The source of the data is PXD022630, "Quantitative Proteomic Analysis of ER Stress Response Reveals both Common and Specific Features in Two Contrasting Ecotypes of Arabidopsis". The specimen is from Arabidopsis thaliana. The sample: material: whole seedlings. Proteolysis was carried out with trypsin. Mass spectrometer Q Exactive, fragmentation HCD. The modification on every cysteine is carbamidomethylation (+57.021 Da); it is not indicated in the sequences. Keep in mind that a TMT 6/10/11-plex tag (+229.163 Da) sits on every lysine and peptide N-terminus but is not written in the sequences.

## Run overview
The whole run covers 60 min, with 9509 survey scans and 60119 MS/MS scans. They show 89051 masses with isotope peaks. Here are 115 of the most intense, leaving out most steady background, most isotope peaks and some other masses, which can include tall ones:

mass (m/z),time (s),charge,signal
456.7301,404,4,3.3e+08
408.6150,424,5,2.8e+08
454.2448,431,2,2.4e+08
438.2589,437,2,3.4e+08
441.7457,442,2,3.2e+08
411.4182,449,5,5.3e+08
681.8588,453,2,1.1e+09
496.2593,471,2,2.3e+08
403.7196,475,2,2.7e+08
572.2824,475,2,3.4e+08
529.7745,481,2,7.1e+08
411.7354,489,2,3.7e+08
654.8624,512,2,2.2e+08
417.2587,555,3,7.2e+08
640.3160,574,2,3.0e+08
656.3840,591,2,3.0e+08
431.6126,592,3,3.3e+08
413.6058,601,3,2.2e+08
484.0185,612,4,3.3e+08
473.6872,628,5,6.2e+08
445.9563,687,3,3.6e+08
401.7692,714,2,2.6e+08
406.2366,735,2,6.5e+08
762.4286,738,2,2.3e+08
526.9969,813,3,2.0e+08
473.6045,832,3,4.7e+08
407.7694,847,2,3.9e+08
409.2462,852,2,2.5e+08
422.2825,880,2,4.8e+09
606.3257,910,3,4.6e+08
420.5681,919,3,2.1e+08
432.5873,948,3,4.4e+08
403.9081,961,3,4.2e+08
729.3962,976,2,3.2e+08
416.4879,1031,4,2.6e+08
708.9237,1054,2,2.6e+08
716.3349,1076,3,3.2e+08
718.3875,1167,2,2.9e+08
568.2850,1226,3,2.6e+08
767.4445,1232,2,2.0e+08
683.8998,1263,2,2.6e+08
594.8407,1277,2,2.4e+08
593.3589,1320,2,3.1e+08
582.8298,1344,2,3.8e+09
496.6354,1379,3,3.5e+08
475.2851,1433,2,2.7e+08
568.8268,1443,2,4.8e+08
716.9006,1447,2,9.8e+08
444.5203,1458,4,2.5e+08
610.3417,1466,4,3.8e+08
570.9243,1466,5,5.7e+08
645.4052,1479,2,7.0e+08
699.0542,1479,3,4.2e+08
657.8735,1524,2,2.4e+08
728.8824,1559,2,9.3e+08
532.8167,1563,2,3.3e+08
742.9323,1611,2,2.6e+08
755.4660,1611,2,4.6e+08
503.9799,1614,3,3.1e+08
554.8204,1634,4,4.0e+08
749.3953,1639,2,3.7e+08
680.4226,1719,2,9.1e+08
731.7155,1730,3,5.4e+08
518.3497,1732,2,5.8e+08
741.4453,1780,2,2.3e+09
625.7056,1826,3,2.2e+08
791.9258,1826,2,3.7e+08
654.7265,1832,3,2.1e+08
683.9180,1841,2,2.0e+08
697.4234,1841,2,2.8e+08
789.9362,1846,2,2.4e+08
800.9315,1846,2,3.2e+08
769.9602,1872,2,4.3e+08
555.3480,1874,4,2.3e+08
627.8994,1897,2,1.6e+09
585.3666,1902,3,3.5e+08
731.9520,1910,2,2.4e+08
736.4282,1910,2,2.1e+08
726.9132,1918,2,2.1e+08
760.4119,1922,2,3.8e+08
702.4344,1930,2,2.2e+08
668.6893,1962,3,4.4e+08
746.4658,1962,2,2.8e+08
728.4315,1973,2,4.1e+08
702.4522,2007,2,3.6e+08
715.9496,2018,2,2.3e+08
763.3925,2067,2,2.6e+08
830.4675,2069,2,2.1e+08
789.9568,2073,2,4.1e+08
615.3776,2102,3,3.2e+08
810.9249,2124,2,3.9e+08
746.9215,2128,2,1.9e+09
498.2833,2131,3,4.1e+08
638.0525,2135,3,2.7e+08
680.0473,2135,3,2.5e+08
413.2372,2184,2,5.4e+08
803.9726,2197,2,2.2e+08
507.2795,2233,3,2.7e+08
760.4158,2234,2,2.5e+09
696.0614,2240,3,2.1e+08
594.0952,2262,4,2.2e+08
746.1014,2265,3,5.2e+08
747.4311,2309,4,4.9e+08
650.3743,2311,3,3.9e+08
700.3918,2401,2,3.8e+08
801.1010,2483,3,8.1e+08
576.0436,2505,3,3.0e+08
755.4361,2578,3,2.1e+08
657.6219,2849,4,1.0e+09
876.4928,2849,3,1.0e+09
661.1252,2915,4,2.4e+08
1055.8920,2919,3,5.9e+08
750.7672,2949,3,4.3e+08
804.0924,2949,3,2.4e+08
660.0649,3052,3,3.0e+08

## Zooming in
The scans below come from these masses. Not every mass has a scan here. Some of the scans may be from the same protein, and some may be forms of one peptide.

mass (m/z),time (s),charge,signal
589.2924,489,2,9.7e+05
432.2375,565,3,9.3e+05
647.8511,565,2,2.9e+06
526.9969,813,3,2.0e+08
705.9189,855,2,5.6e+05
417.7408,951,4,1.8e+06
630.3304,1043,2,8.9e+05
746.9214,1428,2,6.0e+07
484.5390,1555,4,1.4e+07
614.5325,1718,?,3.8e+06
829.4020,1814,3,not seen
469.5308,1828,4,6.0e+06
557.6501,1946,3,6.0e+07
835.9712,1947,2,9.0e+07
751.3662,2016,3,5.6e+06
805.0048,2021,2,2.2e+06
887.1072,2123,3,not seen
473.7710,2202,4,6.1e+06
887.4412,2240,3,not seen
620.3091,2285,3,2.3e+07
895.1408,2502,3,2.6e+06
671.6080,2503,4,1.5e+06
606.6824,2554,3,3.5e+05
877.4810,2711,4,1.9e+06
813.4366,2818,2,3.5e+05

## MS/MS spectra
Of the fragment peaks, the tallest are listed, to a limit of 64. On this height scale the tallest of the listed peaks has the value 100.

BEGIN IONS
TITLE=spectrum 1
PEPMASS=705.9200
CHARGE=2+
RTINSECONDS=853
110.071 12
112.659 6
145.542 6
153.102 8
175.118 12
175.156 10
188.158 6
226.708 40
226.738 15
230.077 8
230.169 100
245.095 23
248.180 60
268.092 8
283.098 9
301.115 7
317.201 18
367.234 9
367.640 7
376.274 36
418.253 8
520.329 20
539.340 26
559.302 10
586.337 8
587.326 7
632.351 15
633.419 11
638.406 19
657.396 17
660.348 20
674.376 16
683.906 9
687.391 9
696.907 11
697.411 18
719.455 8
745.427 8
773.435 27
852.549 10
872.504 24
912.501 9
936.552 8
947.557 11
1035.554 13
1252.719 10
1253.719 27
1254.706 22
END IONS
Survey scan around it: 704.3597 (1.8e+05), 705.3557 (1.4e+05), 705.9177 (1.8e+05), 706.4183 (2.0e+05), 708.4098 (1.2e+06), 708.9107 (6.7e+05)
Peaks accounted for: 376.274 y1 +K, 539.340 y2 +Y, 638.406 y3 +V, 852.549 y5 +TI, 317.201 b1 +S, 559.302 b3 +NQ, 660.348 b4 +T, 773.435 b5 +I, 872.504 b6 +V, 1035.554 b7 +Y, 418.253 y5-NH3^2+, 632.351 a4, 696.907 parent-H2O^2+, 697.411 parent-NH3^2+, 230.169 intact tag
Shortlist:
#1 SNQTIVYK (0.99)

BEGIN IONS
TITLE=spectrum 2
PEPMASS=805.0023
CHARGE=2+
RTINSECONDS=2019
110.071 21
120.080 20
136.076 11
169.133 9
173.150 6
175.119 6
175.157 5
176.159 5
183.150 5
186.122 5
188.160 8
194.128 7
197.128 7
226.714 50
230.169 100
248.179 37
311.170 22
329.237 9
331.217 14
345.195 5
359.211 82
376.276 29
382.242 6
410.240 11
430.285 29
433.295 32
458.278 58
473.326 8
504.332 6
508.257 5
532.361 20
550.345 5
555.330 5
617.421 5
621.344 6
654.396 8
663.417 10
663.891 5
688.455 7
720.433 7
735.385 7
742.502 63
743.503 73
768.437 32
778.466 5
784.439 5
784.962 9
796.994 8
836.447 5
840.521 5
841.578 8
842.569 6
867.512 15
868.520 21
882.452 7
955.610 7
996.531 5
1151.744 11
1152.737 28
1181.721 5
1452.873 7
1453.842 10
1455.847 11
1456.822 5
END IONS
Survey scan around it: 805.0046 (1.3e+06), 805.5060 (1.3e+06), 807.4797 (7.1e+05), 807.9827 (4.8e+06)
Peaks accounted for: 376.276 y1 +K, 433.295 y2 +G, 532.361 y3 +V, 742.502 y5 +PI, 841.578 y6 +V, 955.610 y7 +N, 1151.744 y9 +PV, 359.211 b1 +E, 458.278 b2 +V, 555.330 b3 +P, 654.396 b4 +V, 768.437 b5 +N, 867.512 b6 +V, 331.217 a1, 430.285 a2, 311.170 int(PVN), 410.240 int(VPVN), 230.169 intact tag, 842.569 y6 M+1
Shortlist:
#1 EVPVNVPIVGK (0.99)

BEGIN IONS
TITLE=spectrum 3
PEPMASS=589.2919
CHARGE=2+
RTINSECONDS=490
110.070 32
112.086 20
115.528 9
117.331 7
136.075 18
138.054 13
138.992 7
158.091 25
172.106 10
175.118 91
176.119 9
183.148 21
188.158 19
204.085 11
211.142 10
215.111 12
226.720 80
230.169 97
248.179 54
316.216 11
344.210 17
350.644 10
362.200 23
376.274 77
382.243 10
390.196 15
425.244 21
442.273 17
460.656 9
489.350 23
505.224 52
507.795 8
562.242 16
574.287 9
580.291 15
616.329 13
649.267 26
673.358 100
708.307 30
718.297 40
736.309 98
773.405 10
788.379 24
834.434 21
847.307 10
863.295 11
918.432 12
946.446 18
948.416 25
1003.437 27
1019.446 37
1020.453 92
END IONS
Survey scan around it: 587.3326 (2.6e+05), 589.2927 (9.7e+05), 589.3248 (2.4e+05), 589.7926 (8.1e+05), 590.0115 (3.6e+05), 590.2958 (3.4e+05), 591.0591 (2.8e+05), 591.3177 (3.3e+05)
Peaks accounted for: 175.118 y1 +R, 442.273 y4 +PLG, 616.329 y6 +SS, 673.358 y7 +G, 788.379 y8 +D, 390.196 b1 +C, 505.224 b2 +D, 562.242 b3 +G, 649.267 b4 +S, 736.309 b5 +S, 946.446 b7 +PL, 158.091 y1-NH3, 215.111 y2-NH3, 425.244 y4-NH3, 718.297 b5-H2O, 362.200 a1, 708.307 a5, 580.291 parent-H2O^2+, 183.148 int(PL-CO), 211.142 int(PL), 112.086 R-NH3 immonium, 230.169 intact tag, 176.119 y1 M+1
Shortlist:
#1 CDGSSPLGR (0.99)

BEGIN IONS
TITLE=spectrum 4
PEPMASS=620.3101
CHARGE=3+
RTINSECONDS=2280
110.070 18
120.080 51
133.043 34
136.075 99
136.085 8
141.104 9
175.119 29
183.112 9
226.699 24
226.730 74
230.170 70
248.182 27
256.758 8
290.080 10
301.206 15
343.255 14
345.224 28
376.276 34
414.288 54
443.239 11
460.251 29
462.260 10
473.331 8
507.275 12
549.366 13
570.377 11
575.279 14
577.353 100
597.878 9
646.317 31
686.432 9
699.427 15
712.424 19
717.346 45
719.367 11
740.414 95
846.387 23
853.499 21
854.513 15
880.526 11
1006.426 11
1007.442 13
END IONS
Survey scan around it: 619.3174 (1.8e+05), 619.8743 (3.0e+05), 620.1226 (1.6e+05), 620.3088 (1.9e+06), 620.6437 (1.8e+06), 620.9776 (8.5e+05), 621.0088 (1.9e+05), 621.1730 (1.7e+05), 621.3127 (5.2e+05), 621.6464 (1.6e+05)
Peaks accounted for: 175.119 y1 +R, 345.224 y3 +AV, 460.251 y4 +D, 575.279 y5 +D, 646.317 y6 +A, 717.346 y7 +A, 846.387 y8 +E, 1006.426 y9 +C, 301.206 b1 +A, 414.288 b2 +L, 577.353 b3 +Y, 740.414 b4 +Y, 853.499 b5 +L, 549.366 a3, 712.424 a4, 290.080 int(CE), 133.043 C(cam) immonium, 136.075 Y immonium, 230.170 intact tag, 854.513 b5 M+1, 1007.442 y9 M+1
Shortlist:
#1 ALYYLCEAADDAVR (0.99)

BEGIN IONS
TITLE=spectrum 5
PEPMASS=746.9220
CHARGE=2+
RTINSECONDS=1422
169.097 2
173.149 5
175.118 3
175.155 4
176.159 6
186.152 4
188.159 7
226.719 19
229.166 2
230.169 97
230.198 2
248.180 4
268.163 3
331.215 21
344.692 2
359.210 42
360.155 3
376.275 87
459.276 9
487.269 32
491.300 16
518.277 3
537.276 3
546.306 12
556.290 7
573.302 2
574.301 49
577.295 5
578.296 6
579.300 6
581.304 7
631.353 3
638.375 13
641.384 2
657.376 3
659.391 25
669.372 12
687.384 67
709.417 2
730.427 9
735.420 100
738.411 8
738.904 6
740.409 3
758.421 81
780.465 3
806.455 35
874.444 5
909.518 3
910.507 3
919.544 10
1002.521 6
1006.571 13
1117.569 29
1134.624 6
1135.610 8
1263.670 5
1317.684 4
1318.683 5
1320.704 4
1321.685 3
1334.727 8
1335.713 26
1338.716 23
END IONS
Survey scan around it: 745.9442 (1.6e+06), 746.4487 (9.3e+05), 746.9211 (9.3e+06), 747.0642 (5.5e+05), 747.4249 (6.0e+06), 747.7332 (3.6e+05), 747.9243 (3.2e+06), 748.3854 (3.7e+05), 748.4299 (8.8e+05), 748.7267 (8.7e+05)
Peaks accounted for: 376.275 y1 +K, 491.300 y2 +D, 638.375 y3 +F, 735.420 y4 +P, 806.455 y5 +A, 919.544 y6 +L, 1006.571 y7 +S, 1134.624 y8 +Q, 359.210 b1 +E, 487.269 b2 +Q, 574.301 b3 +S, 687.384 b4 +L, 758.421 b5 +A, 1117.569 b8 +PFD, 556.290 b3-H2O, 669.372 b4-H2O, 740.409 b5-H2O, 331.215 a1, 459.276 a2, 546.306 a3, 659.391 a4, 730.427 a5, 738.411 parent-NH3^2+, 169.097 int(AP), 360.155 int(PFD), 230.169 intact tag, 738.904 parent-NH3^2+ M+1, 1135.610 y8 M+1
Shortlist:
#1 EQSLAPFDK (0.99)

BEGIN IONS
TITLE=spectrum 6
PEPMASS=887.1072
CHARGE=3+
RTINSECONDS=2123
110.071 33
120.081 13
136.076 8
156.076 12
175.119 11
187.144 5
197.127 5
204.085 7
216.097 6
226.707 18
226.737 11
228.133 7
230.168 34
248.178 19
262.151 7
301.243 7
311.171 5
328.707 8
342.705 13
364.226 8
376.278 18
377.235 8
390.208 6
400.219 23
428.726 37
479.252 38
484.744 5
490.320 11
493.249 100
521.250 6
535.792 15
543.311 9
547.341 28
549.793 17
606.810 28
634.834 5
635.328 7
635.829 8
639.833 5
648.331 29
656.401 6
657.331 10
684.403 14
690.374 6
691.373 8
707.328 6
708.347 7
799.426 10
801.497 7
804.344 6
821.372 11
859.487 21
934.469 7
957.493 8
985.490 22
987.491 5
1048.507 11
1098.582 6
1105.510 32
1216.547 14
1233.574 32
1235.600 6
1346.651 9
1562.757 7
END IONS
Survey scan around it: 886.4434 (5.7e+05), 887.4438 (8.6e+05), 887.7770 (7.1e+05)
Peaks accounted for: 175.119 y1 +R, 262.151 y2 +S, 390.208 y3 +Q, 521.250 y4 +M, 707.328 y5 +W, 821.372 y6 +N, 934.469 y7 +L, 1048.507 y8 +N, 1105.510 y9 +G, 1233.574 y10 +Q, 1346.651 y11 +I, 377.235 b1 +F, 490.320 b2 +L, 547.341 b3 +G, 684.403 b4 +H, 342.705 b4^2+, 799.426 b5 +N(deam), 400.219 b5^2+, 428.726 b6^2+ +G, 985.490 b7 +E, 493.249 b7^2+, 1098.582 b8 +I, 549.793 b8^2+, 606.810 b9^2+ +N, 657.331 b10^2+ +T, 804.344 y6-NH3, 1216.547 y10-NH3, 484.744 b7-NH3^2+, 648.331 b10-H2O^2+, 656.401 a4, 957.493 a7, 216.097 int(NT), 228.133 int(IN), 110.071 H immonium, 120.081 F immonium, 230.168 intact tag
Shortlist:
#1 FLGHN(deam)GEINTIQGNLNWMQSR (0.99)

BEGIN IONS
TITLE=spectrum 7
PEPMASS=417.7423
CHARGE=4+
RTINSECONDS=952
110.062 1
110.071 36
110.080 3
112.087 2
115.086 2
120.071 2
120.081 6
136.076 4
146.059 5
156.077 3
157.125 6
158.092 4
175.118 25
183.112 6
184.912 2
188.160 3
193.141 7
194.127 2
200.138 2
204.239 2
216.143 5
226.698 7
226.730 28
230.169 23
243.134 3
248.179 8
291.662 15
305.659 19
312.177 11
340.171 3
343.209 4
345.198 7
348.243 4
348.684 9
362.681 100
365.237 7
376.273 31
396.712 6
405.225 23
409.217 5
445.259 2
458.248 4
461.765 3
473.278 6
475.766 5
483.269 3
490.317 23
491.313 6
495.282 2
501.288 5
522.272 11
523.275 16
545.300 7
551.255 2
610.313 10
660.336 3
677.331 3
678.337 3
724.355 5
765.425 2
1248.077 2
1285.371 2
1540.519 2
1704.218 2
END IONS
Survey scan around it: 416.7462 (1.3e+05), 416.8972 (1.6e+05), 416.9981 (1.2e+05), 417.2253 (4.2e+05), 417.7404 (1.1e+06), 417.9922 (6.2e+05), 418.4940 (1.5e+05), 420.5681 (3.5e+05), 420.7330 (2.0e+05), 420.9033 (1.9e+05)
Peaks accounted for: 376.273 y1 +K, 490.317 y2 +N, 345.198 b1 +D, 610.313 b3 +QH, 305.659 b3^2+, 724.355 b4 +N, 362.681 b4^2+, 475.766 b6^2+ +IL, 445.259 a2, 243.134 int(LE), 110.071 H immonium, 230.169 intact tag, 491.313 y2 M+1
Shortlist:
#1 DQHNILEVNK (0.98)

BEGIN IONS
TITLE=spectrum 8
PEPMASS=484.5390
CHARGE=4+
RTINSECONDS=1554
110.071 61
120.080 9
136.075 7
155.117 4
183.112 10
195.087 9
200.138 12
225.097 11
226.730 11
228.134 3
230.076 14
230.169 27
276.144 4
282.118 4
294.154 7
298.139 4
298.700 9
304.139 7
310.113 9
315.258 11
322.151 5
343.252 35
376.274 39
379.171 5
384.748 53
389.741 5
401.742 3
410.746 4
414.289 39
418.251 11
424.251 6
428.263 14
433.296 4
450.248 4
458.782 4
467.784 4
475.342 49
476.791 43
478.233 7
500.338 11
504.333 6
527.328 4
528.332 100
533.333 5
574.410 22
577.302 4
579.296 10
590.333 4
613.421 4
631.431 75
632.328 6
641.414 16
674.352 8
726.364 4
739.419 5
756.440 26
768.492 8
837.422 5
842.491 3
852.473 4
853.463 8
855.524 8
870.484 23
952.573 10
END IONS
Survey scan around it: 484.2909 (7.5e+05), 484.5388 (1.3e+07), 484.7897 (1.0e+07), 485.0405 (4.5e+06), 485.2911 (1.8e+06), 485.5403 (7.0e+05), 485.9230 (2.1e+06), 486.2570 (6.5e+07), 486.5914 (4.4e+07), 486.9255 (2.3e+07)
Peaks accounted for: 376.274 y1 +K, 475.342 y2 +V, 574.410 y3 +V, 631.431 y4 +G, 768.492 y5 +H, 384.748 y5^2+, 855.524 y6 +S, 428.263 y6^2+, 952.573 y7 +P, 476.791 y7^2+, 533.333 y8^2+ +I, 343.252 b1 +I, 414.289 b2 +A, 528.332 b3 +N, 641.414 b4 +L, 756.440 b5 +D, 870.484 b6 +N, 613.421 y4-H2O, 467.784 y7-H2O^2+, 739.419 b5-NH3, 852.473 b6-H2O, 853.463 b6-NH3, 315.258 a1, 500.338 a3, 842.491 a6, 195.087 int(HG), 200.138 int(NL-CO), 225.097 int(SH), 228.134 int(NL), 230.076 int(DN), 282.118 int(SHG), 294.154 int(HGV), 304.139 int(PSH-H2O), 322.151 int(PSH), 379.171 int(PSHG), 478.233 int(PSHGV), 577.302 int(PSHGVV), 110.071 H immonium, 230.169 intact tag
Shortlist:
#1 IANLDNIPSHGVVK (0.99)

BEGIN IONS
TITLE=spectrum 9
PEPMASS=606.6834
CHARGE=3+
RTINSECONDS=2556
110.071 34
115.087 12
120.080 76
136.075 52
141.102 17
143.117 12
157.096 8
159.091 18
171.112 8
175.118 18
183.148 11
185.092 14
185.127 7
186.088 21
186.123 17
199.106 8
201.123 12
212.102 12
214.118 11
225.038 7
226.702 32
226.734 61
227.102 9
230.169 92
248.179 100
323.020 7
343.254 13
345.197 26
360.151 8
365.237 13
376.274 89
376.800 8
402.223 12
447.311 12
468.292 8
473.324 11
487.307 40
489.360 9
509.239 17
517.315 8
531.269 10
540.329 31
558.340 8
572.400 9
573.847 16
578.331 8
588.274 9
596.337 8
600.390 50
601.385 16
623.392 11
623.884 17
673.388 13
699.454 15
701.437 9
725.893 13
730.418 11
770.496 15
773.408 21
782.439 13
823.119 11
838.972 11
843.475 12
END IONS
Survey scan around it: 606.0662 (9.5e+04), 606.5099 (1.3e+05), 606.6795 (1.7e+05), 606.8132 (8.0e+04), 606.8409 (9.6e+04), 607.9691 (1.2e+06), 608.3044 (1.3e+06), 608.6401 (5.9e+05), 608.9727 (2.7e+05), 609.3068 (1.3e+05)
Peaks accounted for: none
Shortlist: unidentified

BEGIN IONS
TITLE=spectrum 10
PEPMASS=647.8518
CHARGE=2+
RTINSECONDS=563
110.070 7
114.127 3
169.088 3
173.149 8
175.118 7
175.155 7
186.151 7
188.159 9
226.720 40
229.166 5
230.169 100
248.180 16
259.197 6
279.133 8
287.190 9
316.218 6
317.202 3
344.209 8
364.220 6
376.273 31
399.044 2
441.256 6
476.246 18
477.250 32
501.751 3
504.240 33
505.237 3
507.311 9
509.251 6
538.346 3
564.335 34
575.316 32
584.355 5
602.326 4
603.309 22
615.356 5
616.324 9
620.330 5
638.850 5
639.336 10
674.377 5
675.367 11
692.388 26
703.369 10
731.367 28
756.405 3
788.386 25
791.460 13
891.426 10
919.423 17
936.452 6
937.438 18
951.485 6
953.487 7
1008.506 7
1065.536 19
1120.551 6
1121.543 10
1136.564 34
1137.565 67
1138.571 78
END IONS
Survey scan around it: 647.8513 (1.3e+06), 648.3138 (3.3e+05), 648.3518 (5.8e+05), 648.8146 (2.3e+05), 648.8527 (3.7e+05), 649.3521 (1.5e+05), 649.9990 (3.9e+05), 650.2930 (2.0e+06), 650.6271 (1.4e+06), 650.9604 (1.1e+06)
Peaks accounted for: 376.273 y1 +K, 507.311 y2 +M, 564.335 y3 +G, 692.388 y4 +Q, 791.460 y5 +V, 951.485 y6 +C, 476.246 y6^2+, 1008.506 y7 +G, 287.190 b1 +G, 344.209 b2 +G, 504.240 b3 +C, 603.309 b4 +V, 731.367 b5 +Q, 788.386 b6 +G, 919.423 b7 +M, 674.377 y4-H2O, 675.367 y4-NH3, 259.197 a1, 316.218 a2, 575.316 a4, 703.369 a5, 891.426 a7, 638.850 parent-H2O^2+, 639.336 parent-NH3^2+, 230.169 intact tag, 505.237 b3 M+1
Shortlist:
#1 GGCVQGMK (0.99)

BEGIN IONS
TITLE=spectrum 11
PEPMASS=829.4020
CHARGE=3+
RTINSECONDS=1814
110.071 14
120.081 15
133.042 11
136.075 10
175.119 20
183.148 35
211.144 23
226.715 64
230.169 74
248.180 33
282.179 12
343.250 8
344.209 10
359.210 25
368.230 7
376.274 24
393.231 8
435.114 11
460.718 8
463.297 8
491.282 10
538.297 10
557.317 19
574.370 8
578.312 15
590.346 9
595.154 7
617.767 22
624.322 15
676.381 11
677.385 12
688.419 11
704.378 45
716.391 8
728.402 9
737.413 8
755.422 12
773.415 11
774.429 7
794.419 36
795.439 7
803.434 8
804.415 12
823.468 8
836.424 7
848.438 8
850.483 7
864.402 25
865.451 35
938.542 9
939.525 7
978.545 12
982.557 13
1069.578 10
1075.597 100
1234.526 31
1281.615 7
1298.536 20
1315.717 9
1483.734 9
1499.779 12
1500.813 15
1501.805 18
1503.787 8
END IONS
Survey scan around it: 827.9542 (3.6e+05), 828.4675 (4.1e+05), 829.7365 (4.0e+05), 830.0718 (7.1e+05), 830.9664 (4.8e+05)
Peaks accounted for: 624.322 y5, 737.413 y6 +L, 794.419 y7 +G, 865.451 y8 +A, 978.545 y9 +L, 1075.597 y10 +P, 538.297 y10^2+, 359.210 b1 +E, 557.317 b3 +PT, 704.378 b4 +F, 864.402 b5 +C, 1298.536 b9, 848.438 y8-NH3, 1234.526 b9-CH4SO, 676.381 a4, 836.424 a5, 282.179 int(PLA), 435.114 int(M(ox)GDD), 110.071 H immonium, 120.081 F immonium, 133.042 C(cam) immonium, 230.169 intact tag
Shortlist:
#1 EPTFCM(ox)GDDIPLAGLSQRPH (0.99)

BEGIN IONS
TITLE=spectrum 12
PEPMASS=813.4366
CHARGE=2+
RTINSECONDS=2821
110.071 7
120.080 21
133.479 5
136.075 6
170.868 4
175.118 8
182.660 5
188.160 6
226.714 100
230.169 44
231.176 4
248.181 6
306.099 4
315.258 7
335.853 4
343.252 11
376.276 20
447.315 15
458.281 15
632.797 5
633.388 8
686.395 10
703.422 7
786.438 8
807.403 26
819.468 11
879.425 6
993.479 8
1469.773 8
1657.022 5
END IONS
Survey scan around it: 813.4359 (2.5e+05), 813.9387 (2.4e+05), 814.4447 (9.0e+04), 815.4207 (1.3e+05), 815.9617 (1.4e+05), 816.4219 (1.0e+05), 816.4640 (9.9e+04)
Peaks accounted for: 376.276 y1 +K, 447.315 y2 +A, 633.388 y3 +W, 819.468 y4 +W, 343.252 b1 +L, 458.281 b2 +D, 807.403 b5 +FSD, 993.479 b6 +W, 315.258 a1, 120.080 F immonium, 230.169 intact tag, 231.176 intact tag M+1
Shortlist:
#1 LDFSDWWAK (0.99)

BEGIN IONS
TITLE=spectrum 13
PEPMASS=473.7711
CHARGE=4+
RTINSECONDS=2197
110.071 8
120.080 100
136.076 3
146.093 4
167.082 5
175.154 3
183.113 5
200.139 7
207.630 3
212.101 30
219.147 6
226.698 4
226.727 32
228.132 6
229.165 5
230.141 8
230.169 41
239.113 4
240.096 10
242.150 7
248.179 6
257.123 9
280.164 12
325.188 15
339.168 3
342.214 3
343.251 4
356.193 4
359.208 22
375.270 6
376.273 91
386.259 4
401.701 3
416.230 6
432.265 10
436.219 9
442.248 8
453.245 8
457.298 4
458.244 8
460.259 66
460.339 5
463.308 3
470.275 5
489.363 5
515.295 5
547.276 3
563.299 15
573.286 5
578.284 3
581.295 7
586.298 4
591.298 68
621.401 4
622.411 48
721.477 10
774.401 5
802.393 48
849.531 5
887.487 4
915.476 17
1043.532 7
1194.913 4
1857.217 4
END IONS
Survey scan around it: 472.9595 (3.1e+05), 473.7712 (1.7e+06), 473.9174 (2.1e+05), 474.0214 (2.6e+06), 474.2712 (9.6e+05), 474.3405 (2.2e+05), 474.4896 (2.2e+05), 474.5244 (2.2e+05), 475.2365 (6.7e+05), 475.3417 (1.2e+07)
Peaks accounted for: 376.273 y1 +K, 622.411 y3 +FV, 721.477 y4 +V, 849.531 y5 +Q, 359.208 b1 +E, 460.259 b2 +T, 591.298 b3 +M, 802.393 b5 +PN, 915.476 b6 +I, 1043.532 b7 +Q, 442.248 b2-H2O, 573.286 b3-H2O, 432.265 a2, 563.299 a3, 774.401 a5, 887.487 a6, 200.139 int(NI-CO), 212.101 int(PN), 228.132 int(NI), 242.150 int(IQ), 257.123 int(QQ), 325.188 int(PNI), 356.193 int(NIQ), 453.245 int(PNIQ), 581.295 int(PNIQQ), 120.080 F immonium, 230.169 intact tag
Shortlist:
#1 ETMPNIQQVFVK (0.99)

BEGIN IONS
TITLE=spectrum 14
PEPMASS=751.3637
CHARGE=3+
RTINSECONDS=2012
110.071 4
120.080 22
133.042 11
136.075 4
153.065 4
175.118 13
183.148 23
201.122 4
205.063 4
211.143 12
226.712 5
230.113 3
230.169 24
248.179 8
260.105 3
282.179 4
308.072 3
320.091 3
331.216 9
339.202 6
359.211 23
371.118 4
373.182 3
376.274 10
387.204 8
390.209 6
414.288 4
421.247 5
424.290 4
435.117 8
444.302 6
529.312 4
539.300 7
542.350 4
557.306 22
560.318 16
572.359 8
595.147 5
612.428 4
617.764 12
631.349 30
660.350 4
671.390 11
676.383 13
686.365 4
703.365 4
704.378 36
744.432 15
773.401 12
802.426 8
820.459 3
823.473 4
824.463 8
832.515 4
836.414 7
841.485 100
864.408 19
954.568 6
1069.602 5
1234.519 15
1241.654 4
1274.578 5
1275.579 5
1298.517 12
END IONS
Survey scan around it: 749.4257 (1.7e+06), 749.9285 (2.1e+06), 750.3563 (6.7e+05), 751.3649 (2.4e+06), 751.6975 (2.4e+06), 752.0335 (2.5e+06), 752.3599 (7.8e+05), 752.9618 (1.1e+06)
Relative to scan 11, this peptide measures about 234.11 Da lighter. Recurring here: that scan's b1, b3, b4, b5 and b9. Moved by the same mass: that scan's y5 to 390.209 (y3 here), y7 to 560.318 (y5 here), y8 to 631.349 (y6 here), y9 to 744.432 (y7 here), y10 to 841.485 (y8 here).
Peaks accounted for: 175.118 y1 +R, 390.209 y3 +SQ, 560.318 y5 +GL, 631.349 y6 +A, 744.432 y7 +L, 841.485 y8 +P, 421.247 y8^2+, 954.568 y9 +I, 1069.602 y10 +D, 359.211 b1 +E, 557.306 b3 +PT, 704.378 b4 +F, 864.408 b5 +C, 1298.517 b9, 373.182 y3-NH3, 823.473 y8-H2O, 824.463 y8-NH3, 539.300 b3-H2O, 686.365 b4-H2O, 1234.519 b9-CH4SO, 331.216 a1, 529.312 a3, 676.383 a4, 836.414 a5, 183.148 int(IP-CO), 201.122 int(LS), 205.063 int(M(ox)G), 211.143 int(IP), 282.179 int(PLA), 308.072 int(CM(ox)), 320.091 int(M(ox)GD), 339.202 int(PLAG), 435.117 int(M(ox)GDD), 120.080 F immonium, 133.042 C(cam) immonium, 230.169 intact tag
Shortlist:
#1 EPTFCM(ox)GDDIPLAGLSQR (0.99)

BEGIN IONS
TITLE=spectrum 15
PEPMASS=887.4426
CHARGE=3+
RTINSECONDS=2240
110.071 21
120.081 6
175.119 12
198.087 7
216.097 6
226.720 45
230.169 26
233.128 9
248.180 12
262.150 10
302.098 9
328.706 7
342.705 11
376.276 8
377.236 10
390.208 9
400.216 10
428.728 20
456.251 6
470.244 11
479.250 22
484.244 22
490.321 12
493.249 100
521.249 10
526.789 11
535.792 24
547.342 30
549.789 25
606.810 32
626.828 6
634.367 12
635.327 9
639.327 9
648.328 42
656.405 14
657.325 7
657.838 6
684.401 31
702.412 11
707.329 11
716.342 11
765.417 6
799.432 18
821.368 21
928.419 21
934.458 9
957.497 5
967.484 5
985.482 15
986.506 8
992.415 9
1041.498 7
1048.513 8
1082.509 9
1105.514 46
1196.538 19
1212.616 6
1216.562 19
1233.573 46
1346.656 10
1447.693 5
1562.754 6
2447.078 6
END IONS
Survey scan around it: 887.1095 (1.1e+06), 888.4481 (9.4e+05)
Peaks accounted for: 175.119 y1 +R, 262.150 y2 +S, 390.208 y3 +Q, 521.249 y4 +M, 707.329 y5 +W, 821.368 y6 +N, 934.458 y7 +L, 1105.514 y9 +GN, 1233.573 y10 +Q, 1346.656 y11 +I, 1447.693 y12 +T, 377.236 b1 +F, 490.321 b2 +L, 547.342 b3 +G, 684.401 b4 +H, 342.705 b4^2+, 799.432 b5 +N(deam), 400.216 b5^2+, 428.728 b6^2+ +G, 985.482 b7 +E, 493.249 b7^2+, 549.789 b8^2+ +I, 1212.616 b9 +N, 606.810 b9^2+, 1216.562 y10-NH3, 967.484 b7-H2O, 484.244 b7-H2O^2+, 648.328 b10-H2O^2+, 656.405 a4, 957.497 a7, 198.087 int(NT-H2O), 216.097 int(NT), 302.098 int(N(deam)GE), 110.071 H immonium, 120.081 F immonium, 230.169 intact tag
Shortlist:
#1 FLGHN(deam)GEINTIQGNLNWMQSR selected as M+1 (0.90)

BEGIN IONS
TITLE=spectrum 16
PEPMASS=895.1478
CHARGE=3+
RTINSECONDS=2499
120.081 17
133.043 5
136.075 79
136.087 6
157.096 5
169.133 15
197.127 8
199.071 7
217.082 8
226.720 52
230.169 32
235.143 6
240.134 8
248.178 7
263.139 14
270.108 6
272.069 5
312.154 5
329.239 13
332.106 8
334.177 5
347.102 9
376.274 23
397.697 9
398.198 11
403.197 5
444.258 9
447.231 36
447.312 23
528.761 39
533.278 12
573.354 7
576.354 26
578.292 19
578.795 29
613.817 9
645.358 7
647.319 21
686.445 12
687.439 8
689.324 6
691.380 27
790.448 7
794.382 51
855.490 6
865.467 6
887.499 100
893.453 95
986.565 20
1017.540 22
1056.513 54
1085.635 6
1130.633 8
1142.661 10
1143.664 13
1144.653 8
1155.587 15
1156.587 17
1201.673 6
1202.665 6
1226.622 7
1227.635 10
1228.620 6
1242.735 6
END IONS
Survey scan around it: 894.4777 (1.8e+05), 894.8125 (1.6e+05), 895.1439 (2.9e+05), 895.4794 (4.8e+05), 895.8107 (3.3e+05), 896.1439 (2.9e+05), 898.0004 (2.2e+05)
Peaks accounted for: 376.274 y1 +K, 447.312 y2 +A, 576.354 y3 +E, 691.380 y4 +D, 790.448 y5 +V, 887.499 y6 +P, 444.258 y6^2+, 986.565 y7 +V, 1085.635 y8 +V, 1142.661 y9 +G, 533.278 b3 +TSD, 647.319 b4 +N, 794.382 b5 +F, 893.453 b6 +V, 1056.513 b7 +Y, 1155.587 b8 +V, 1226.622 b9 +A, 865.467 a6, 157.096 int(VG), 169.133 int(VP-CO), 197.127 int(VP), 199.071 int(SE-H2O), 217.082 int(SE), 235.143 int(VY-CO), 263.139 int(VY), 312.154 int(PVD), 334.177 int(YVA), 120.081 F immonium, 136.075 Y immonium, 230.169 intact tag, 1143.664 y9 M+1, 1144.653 y9 M+2, 1156.587 b8 M+1, 1227.635 b9 M+1, 1228.620 b9 M+2
Shortlist:
#1 TSDNFVYVASEVGVVPVDEAK (0.90)

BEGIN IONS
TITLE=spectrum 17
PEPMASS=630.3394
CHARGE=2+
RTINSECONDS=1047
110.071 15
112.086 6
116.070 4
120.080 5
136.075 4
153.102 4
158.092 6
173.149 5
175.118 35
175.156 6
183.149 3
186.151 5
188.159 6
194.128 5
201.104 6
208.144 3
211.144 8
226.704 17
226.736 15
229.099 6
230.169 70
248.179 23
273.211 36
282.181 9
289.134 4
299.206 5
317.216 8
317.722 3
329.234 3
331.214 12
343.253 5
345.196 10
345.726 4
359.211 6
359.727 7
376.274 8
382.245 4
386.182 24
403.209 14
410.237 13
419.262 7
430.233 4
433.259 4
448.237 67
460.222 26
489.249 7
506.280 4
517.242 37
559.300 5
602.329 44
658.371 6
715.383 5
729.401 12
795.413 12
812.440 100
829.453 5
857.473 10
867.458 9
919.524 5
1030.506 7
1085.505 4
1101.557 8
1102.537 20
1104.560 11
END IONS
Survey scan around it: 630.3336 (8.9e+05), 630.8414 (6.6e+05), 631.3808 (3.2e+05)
Peaks accounted for: 175.118 y1 +R, 403.209 y3 +PM, 715.383 y6 +LAQ, 812.440 y7 +P, 448.237 b1 +W(diox), 658.371 b3 +PL, 857.473 b5 +AQ, 158.092 y1-NH3, 289.134 y2-NH3, 386.182 y3-NH3, 795.413 y7-NH3, 282.181 int(PLA), 410.237 int(PLAQ), 112.086 R-NH3 immonium, 230.169 intact tag
Shortlist:
#1 W(diox)PLAQPMR (0.90)

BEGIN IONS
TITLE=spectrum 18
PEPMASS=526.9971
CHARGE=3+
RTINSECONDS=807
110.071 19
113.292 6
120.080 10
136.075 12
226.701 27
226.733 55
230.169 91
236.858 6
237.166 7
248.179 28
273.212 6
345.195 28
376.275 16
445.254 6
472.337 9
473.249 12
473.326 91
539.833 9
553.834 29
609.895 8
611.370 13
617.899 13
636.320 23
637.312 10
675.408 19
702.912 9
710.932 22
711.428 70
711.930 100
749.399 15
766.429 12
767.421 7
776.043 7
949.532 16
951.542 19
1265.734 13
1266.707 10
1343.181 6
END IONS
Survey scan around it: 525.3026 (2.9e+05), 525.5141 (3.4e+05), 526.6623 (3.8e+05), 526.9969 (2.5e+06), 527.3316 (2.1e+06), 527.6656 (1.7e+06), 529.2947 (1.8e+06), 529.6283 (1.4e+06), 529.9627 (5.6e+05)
Peaks accounted for: 376.275 y1 +K, 473.326 y2 +P, 237.166 y2^2+, 472.337 y4^2+ +LK, 617.899 y6^2+ +QY, 345.195 b1 +D, 473.249 b2 +Q, 636.320 b3 +Y, 749.399 b4 +L, 553.834 b5^2+ +K, 445.254 a2, 136.075 Y immonium, 230.169 intact tag
Shortlist:
#1 DQYLKPK (0.99)

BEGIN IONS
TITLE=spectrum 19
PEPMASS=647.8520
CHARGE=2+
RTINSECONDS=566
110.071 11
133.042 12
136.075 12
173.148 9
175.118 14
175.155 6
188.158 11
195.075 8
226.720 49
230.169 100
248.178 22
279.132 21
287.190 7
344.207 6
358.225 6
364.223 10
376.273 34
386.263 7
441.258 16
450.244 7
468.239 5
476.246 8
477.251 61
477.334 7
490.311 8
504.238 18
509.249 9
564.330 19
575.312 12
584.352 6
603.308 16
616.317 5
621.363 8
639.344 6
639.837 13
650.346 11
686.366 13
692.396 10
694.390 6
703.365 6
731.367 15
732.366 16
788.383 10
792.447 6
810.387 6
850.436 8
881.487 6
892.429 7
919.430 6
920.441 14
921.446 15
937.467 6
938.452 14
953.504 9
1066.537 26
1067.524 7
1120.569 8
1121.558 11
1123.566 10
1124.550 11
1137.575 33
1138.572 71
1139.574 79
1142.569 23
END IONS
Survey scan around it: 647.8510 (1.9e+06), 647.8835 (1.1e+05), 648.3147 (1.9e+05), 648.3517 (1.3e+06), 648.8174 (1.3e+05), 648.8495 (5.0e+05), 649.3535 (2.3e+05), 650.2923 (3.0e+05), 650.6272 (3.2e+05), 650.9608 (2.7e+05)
The same precursor as scan 10 and at about the same time. The peaks in common include that scan's b4, b5, b6, b7, y1, y3, y4 and y6^2+.
Peaks accounted for: 376.273 y1 +K, 564.330 y3 +GM, 692.396 y4 +Q, 476.246 y6^2+ +CV, 287.190 b1 +G, 344.207 b2 +G, 504.238 b3 +C, 603.308 b4 +V, 731.367 b5 +Q, 788.383 b6 +G, 919.430 b7 +M, 575.312 a4, 703.365 a5, 639.344 parent-NH3^2+, 133.042 C(cam) immonium, 230.169 intact tag
Shortlist:
#1 GGCVQGMK (0.99)

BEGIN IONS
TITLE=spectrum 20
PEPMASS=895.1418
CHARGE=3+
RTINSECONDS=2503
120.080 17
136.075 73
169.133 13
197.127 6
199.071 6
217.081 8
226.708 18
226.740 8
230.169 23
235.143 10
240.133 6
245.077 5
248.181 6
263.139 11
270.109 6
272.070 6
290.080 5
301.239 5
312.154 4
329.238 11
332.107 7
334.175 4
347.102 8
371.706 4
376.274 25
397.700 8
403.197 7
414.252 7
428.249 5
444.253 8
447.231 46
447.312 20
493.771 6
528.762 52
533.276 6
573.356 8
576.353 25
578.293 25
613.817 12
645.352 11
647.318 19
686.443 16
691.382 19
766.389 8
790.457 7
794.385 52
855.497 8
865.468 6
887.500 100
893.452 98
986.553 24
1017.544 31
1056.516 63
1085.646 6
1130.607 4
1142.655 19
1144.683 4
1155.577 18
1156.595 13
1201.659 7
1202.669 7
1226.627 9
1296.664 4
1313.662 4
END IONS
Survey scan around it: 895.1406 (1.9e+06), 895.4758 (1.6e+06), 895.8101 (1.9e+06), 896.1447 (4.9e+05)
The same precursor as scan 16 and at about the same time. The peaks in common include scan 16's y2, y3, y4, y5, y6, y6^2+, y8 and y9.
Peaks accounted for: 376.274 y1 +K, 447.312 y2 +A, 576.353 y3 +E, 691.382 y4 +D, 790.457 y5 +V, 887.500 y6 +P, 444.253 y6^2+, 1085.646 y8 +VV, 1142.655 y9 +G, 533.276 b3 +TSD, 647.318 b4 +N, 794.385 b5 +F, 893.452 b6 +V, 1056.516 b7 +Y, 1155.577 b8 +V, 1226.627 b9 +A, 1313.662 b10 +S, 766.389 a5, 865.468 a6, 169.133 int(VP-CO), 197.127 int(VP), 199.071 int(SE-H2O), 217.081 int(SE), 235.143 int(VY-CO), 245.077 int(DE), 263.139 int(VY), 312.154 int(PVD), 334.175 int(YVA), 120.080 F immonium, 136.075 Y immonium, 230.169 intact tag, 1156.595 b8 M+1
Shortlist:
#1 TSDNFVYVASEVGVVPVDEAK (0.99)

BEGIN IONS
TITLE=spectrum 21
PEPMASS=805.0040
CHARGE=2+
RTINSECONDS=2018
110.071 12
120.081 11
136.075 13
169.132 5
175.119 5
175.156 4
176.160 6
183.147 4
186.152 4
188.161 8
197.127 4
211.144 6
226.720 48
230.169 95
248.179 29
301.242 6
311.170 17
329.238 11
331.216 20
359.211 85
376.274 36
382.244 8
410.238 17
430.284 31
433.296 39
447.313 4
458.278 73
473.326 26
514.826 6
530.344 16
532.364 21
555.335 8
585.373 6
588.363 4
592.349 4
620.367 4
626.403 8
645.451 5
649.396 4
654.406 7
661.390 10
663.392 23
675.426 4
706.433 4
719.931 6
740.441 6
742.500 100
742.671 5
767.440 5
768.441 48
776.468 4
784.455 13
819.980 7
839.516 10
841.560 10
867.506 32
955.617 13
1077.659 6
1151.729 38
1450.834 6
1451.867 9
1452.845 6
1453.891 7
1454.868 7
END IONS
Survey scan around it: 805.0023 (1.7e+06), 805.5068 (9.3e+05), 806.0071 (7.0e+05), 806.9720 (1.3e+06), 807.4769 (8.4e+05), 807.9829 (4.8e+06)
The same precursor as scan 2 and at about the same time. Shared peaks include scan 2's b6, y1, y2, y3, y5, y6, y7 and y9.
Peaks accounted for: 376.274 y1 +K, 433.296 y2 +G, 532.364 y3 +V, 645.451 y4 +I, 742.500 y5 +P, 841.560 y6 +V, 955.617 y7 +N, 1151.729 y9 +PV, 359.211 b1 +E, 458.278 b2 +V, 555.335 b3 +P, 654.406 b4 +V, 768.441 b5 +N, 867.506 b6 +V, 1077.659 b8 +PI, 331.216 a1, 430.284 a2, 626.403 a4, 740.441 a5, 839.516 a6, 169.132 int(VP-CO), 183.147 int(PI-CO), 197.127 int(VP), 211.144 int(PI), 311.170 int(PVN), 410.238 int(VPVN), 620.367 int(PVNVPI), 230.169 intact tag
Shortlist:
#1 EVPVNVPIVGK (0.99)

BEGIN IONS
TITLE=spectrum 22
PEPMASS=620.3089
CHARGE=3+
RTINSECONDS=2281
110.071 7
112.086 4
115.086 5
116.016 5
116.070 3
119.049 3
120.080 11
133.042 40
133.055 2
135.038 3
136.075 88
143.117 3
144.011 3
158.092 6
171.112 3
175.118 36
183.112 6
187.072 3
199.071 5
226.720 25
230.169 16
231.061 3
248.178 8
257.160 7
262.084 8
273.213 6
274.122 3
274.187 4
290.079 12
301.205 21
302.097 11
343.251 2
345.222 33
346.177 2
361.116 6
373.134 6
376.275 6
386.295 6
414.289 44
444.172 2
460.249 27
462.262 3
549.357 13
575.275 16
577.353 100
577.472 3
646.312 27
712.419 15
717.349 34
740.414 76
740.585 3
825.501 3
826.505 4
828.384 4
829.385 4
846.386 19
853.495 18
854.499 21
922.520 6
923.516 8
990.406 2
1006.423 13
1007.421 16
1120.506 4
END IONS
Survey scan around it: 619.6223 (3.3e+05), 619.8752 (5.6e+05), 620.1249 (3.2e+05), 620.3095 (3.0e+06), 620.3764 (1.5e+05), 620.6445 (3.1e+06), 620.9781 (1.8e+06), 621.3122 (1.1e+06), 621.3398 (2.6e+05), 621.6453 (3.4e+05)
Same precursor as scan 4 and at about the same time. Shared peaks include scan 4's y1, y3, y4, y5, y6, y7, y8 and y9.
Peaks accounted for: 175.118 y1 +R, 274.187 y2 +V, 345.222 y3 +A, 460.249 y4 +D, 575.275 y5 +D, 646.312 y6 +A, 717.349 y7 +A, 846.386 y8 +E, 1006.423 y9 +C, 301.205 b1 +A, 414.289 b2 +L, 577.353 b3 +Y, 740.414 b4 +Y, 853.495 b5 +L, 158.092 y1-NH3, 257.160 y2-NH3, 828.384 y8-H2O, 273.213 a1, 386.295 a2, 549.357 a3, 712.419 a4, 825.501 a5, 143.117 int(AV-CO), 171.112 int(AV), 187.072 int(AD), 231.061 int(DD), 262.084 int(CE-CO), 274.122 int(LC), 290.079 int(CE), 302.097 int(ADD), 361.116 int(CEA), 373.134 int(AADD), 112.086 R-NH3 immonium, 133.042 C(cam) immonium, 136.075 Y immonium, 230.169 intact tag, 829.385 y8-H2O M+1, 1007.421 y9 M+1
Shortlist:
#1 ALYYLCEAADDAVR (0.99)

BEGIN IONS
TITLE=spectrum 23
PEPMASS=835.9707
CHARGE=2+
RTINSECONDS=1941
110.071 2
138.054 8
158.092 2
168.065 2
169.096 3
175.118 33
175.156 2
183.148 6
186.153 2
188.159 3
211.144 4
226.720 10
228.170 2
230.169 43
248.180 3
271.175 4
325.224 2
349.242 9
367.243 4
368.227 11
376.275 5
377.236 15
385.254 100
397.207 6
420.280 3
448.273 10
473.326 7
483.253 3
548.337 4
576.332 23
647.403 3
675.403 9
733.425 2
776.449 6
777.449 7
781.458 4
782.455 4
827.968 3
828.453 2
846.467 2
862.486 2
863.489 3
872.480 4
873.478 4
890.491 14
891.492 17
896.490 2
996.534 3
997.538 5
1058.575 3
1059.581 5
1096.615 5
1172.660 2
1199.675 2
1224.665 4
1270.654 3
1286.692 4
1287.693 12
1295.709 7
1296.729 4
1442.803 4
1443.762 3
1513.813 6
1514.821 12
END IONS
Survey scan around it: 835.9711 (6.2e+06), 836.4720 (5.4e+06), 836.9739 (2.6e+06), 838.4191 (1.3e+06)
Peaks accounted for: 175.118 y1 +R, 385.254 y3 +PL, 781.458 y7, 996.534 y9 +TN, 377.236 b1 +F, 448.273 b2 +A, 576.332 b3 +Q, 675.403 b4 +V, 776.449 b5 +T, 890.491 b6 +N, 1058.575 b8 +PA, 1286.692 b10 +ID, 158.092 y1-NH3, 271.175 y2-NH3, 367.243 y3-H2O, 368.227 y3-NH3, 483.253 y4-NH3, 872.480 b6-H2O, 349.242 a1, 420.280 a2, 548.337 a3, 647.403 a4, 862.486 a6, 169.096 int(PA), 183.148 int(PL-CO), 211.144 int(PL), 397.207 int(PAID), 230.169 intact tag
Shortlist:
#1 FAQVTNPAIDPLR (0.99)

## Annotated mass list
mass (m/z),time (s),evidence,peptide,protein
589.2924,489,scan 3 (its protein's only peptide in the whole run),CDGSSPLGR,PAT24 (rests on one peptide)
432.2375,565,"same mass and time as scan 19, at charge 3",GGCVQGMK,ENODL19
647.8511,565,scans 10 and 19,GGCVQGMK,ENODL19
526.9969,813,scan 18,DQYLKPK,GLU1
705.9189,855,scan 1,SNQTIVYK,GLU1 (or a close relative)
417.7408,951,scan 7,DQHNILEVNK,ENODL19
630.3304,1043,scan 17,W(diox)PLAQPMR,GLU1
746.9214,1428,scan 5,EQSLAPFDK,GLU1
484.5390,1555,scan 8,IANLDNIPSHGVVK,GLU1
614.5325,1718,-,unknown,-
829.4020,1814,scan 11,EPTFCM(ox)GDDIPLAGLSQRPH,GLU1
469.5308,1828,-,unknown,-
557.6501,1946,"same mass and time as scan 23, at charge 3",FAQVTNPAIDPLR,GLU1 (or a close relative)
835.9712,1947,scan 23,FAQVTNPAIDPLR,GLU1 (or a close relative)
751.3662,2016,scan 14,EPTFCM(ox)GDDIPLAGLSQR,GLU1
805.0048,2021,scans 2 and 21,EVPVNVPIVGK,GLU1
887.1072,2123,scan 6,FLGHN(deam)GEINTIQGNLNWMQSR,GLU1
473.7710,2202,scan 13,ETMPNIQQVFVK,GLU1
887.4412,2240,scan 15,FLGHN(deam)GEINTIQGNLNWMQSR selected as M+1,GLU1
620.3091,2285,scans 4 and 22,ALYYLCEAADDAVR,GLU1
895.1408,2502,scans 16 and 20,TSDNFVYVASEVGVVPVDEAK,GLU1
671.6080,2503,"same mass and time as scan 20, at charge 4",TSDNFVYVASEVGVVPVDEAK,GLU1
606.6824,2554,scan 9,unknown,-
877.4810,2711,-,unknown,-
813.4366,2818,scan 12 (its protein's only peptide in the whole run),LDFSDWWAK,CSLC5 (rests on one peptide)

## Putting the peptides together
- Scans 1, 2, 4, 5, 6, 8, 11, 13, 14, 15, 16, 17, 18, 20, 21, 22 and 23: 13 peptides of Ferredoxin-dependent glutamate synthase 1, chloroplastic/mitochondrial (GLU1, Q9ZNZ7). These scans cover residues 111-124, 166-174, 214-224, 228-239, 279-286, 325-353, 467-487, 579-598, 608-620, 666-672 and 691-704 of its 1622 residues. 2 of the peptides could also come from a close relative.
- Scans 7, 10 and 19: 2 peptides of Early nodulin-like protein 19 (ENODL19, Q9STZ8). These scans cover residues 65-74 and 113-120 of its 141 residues.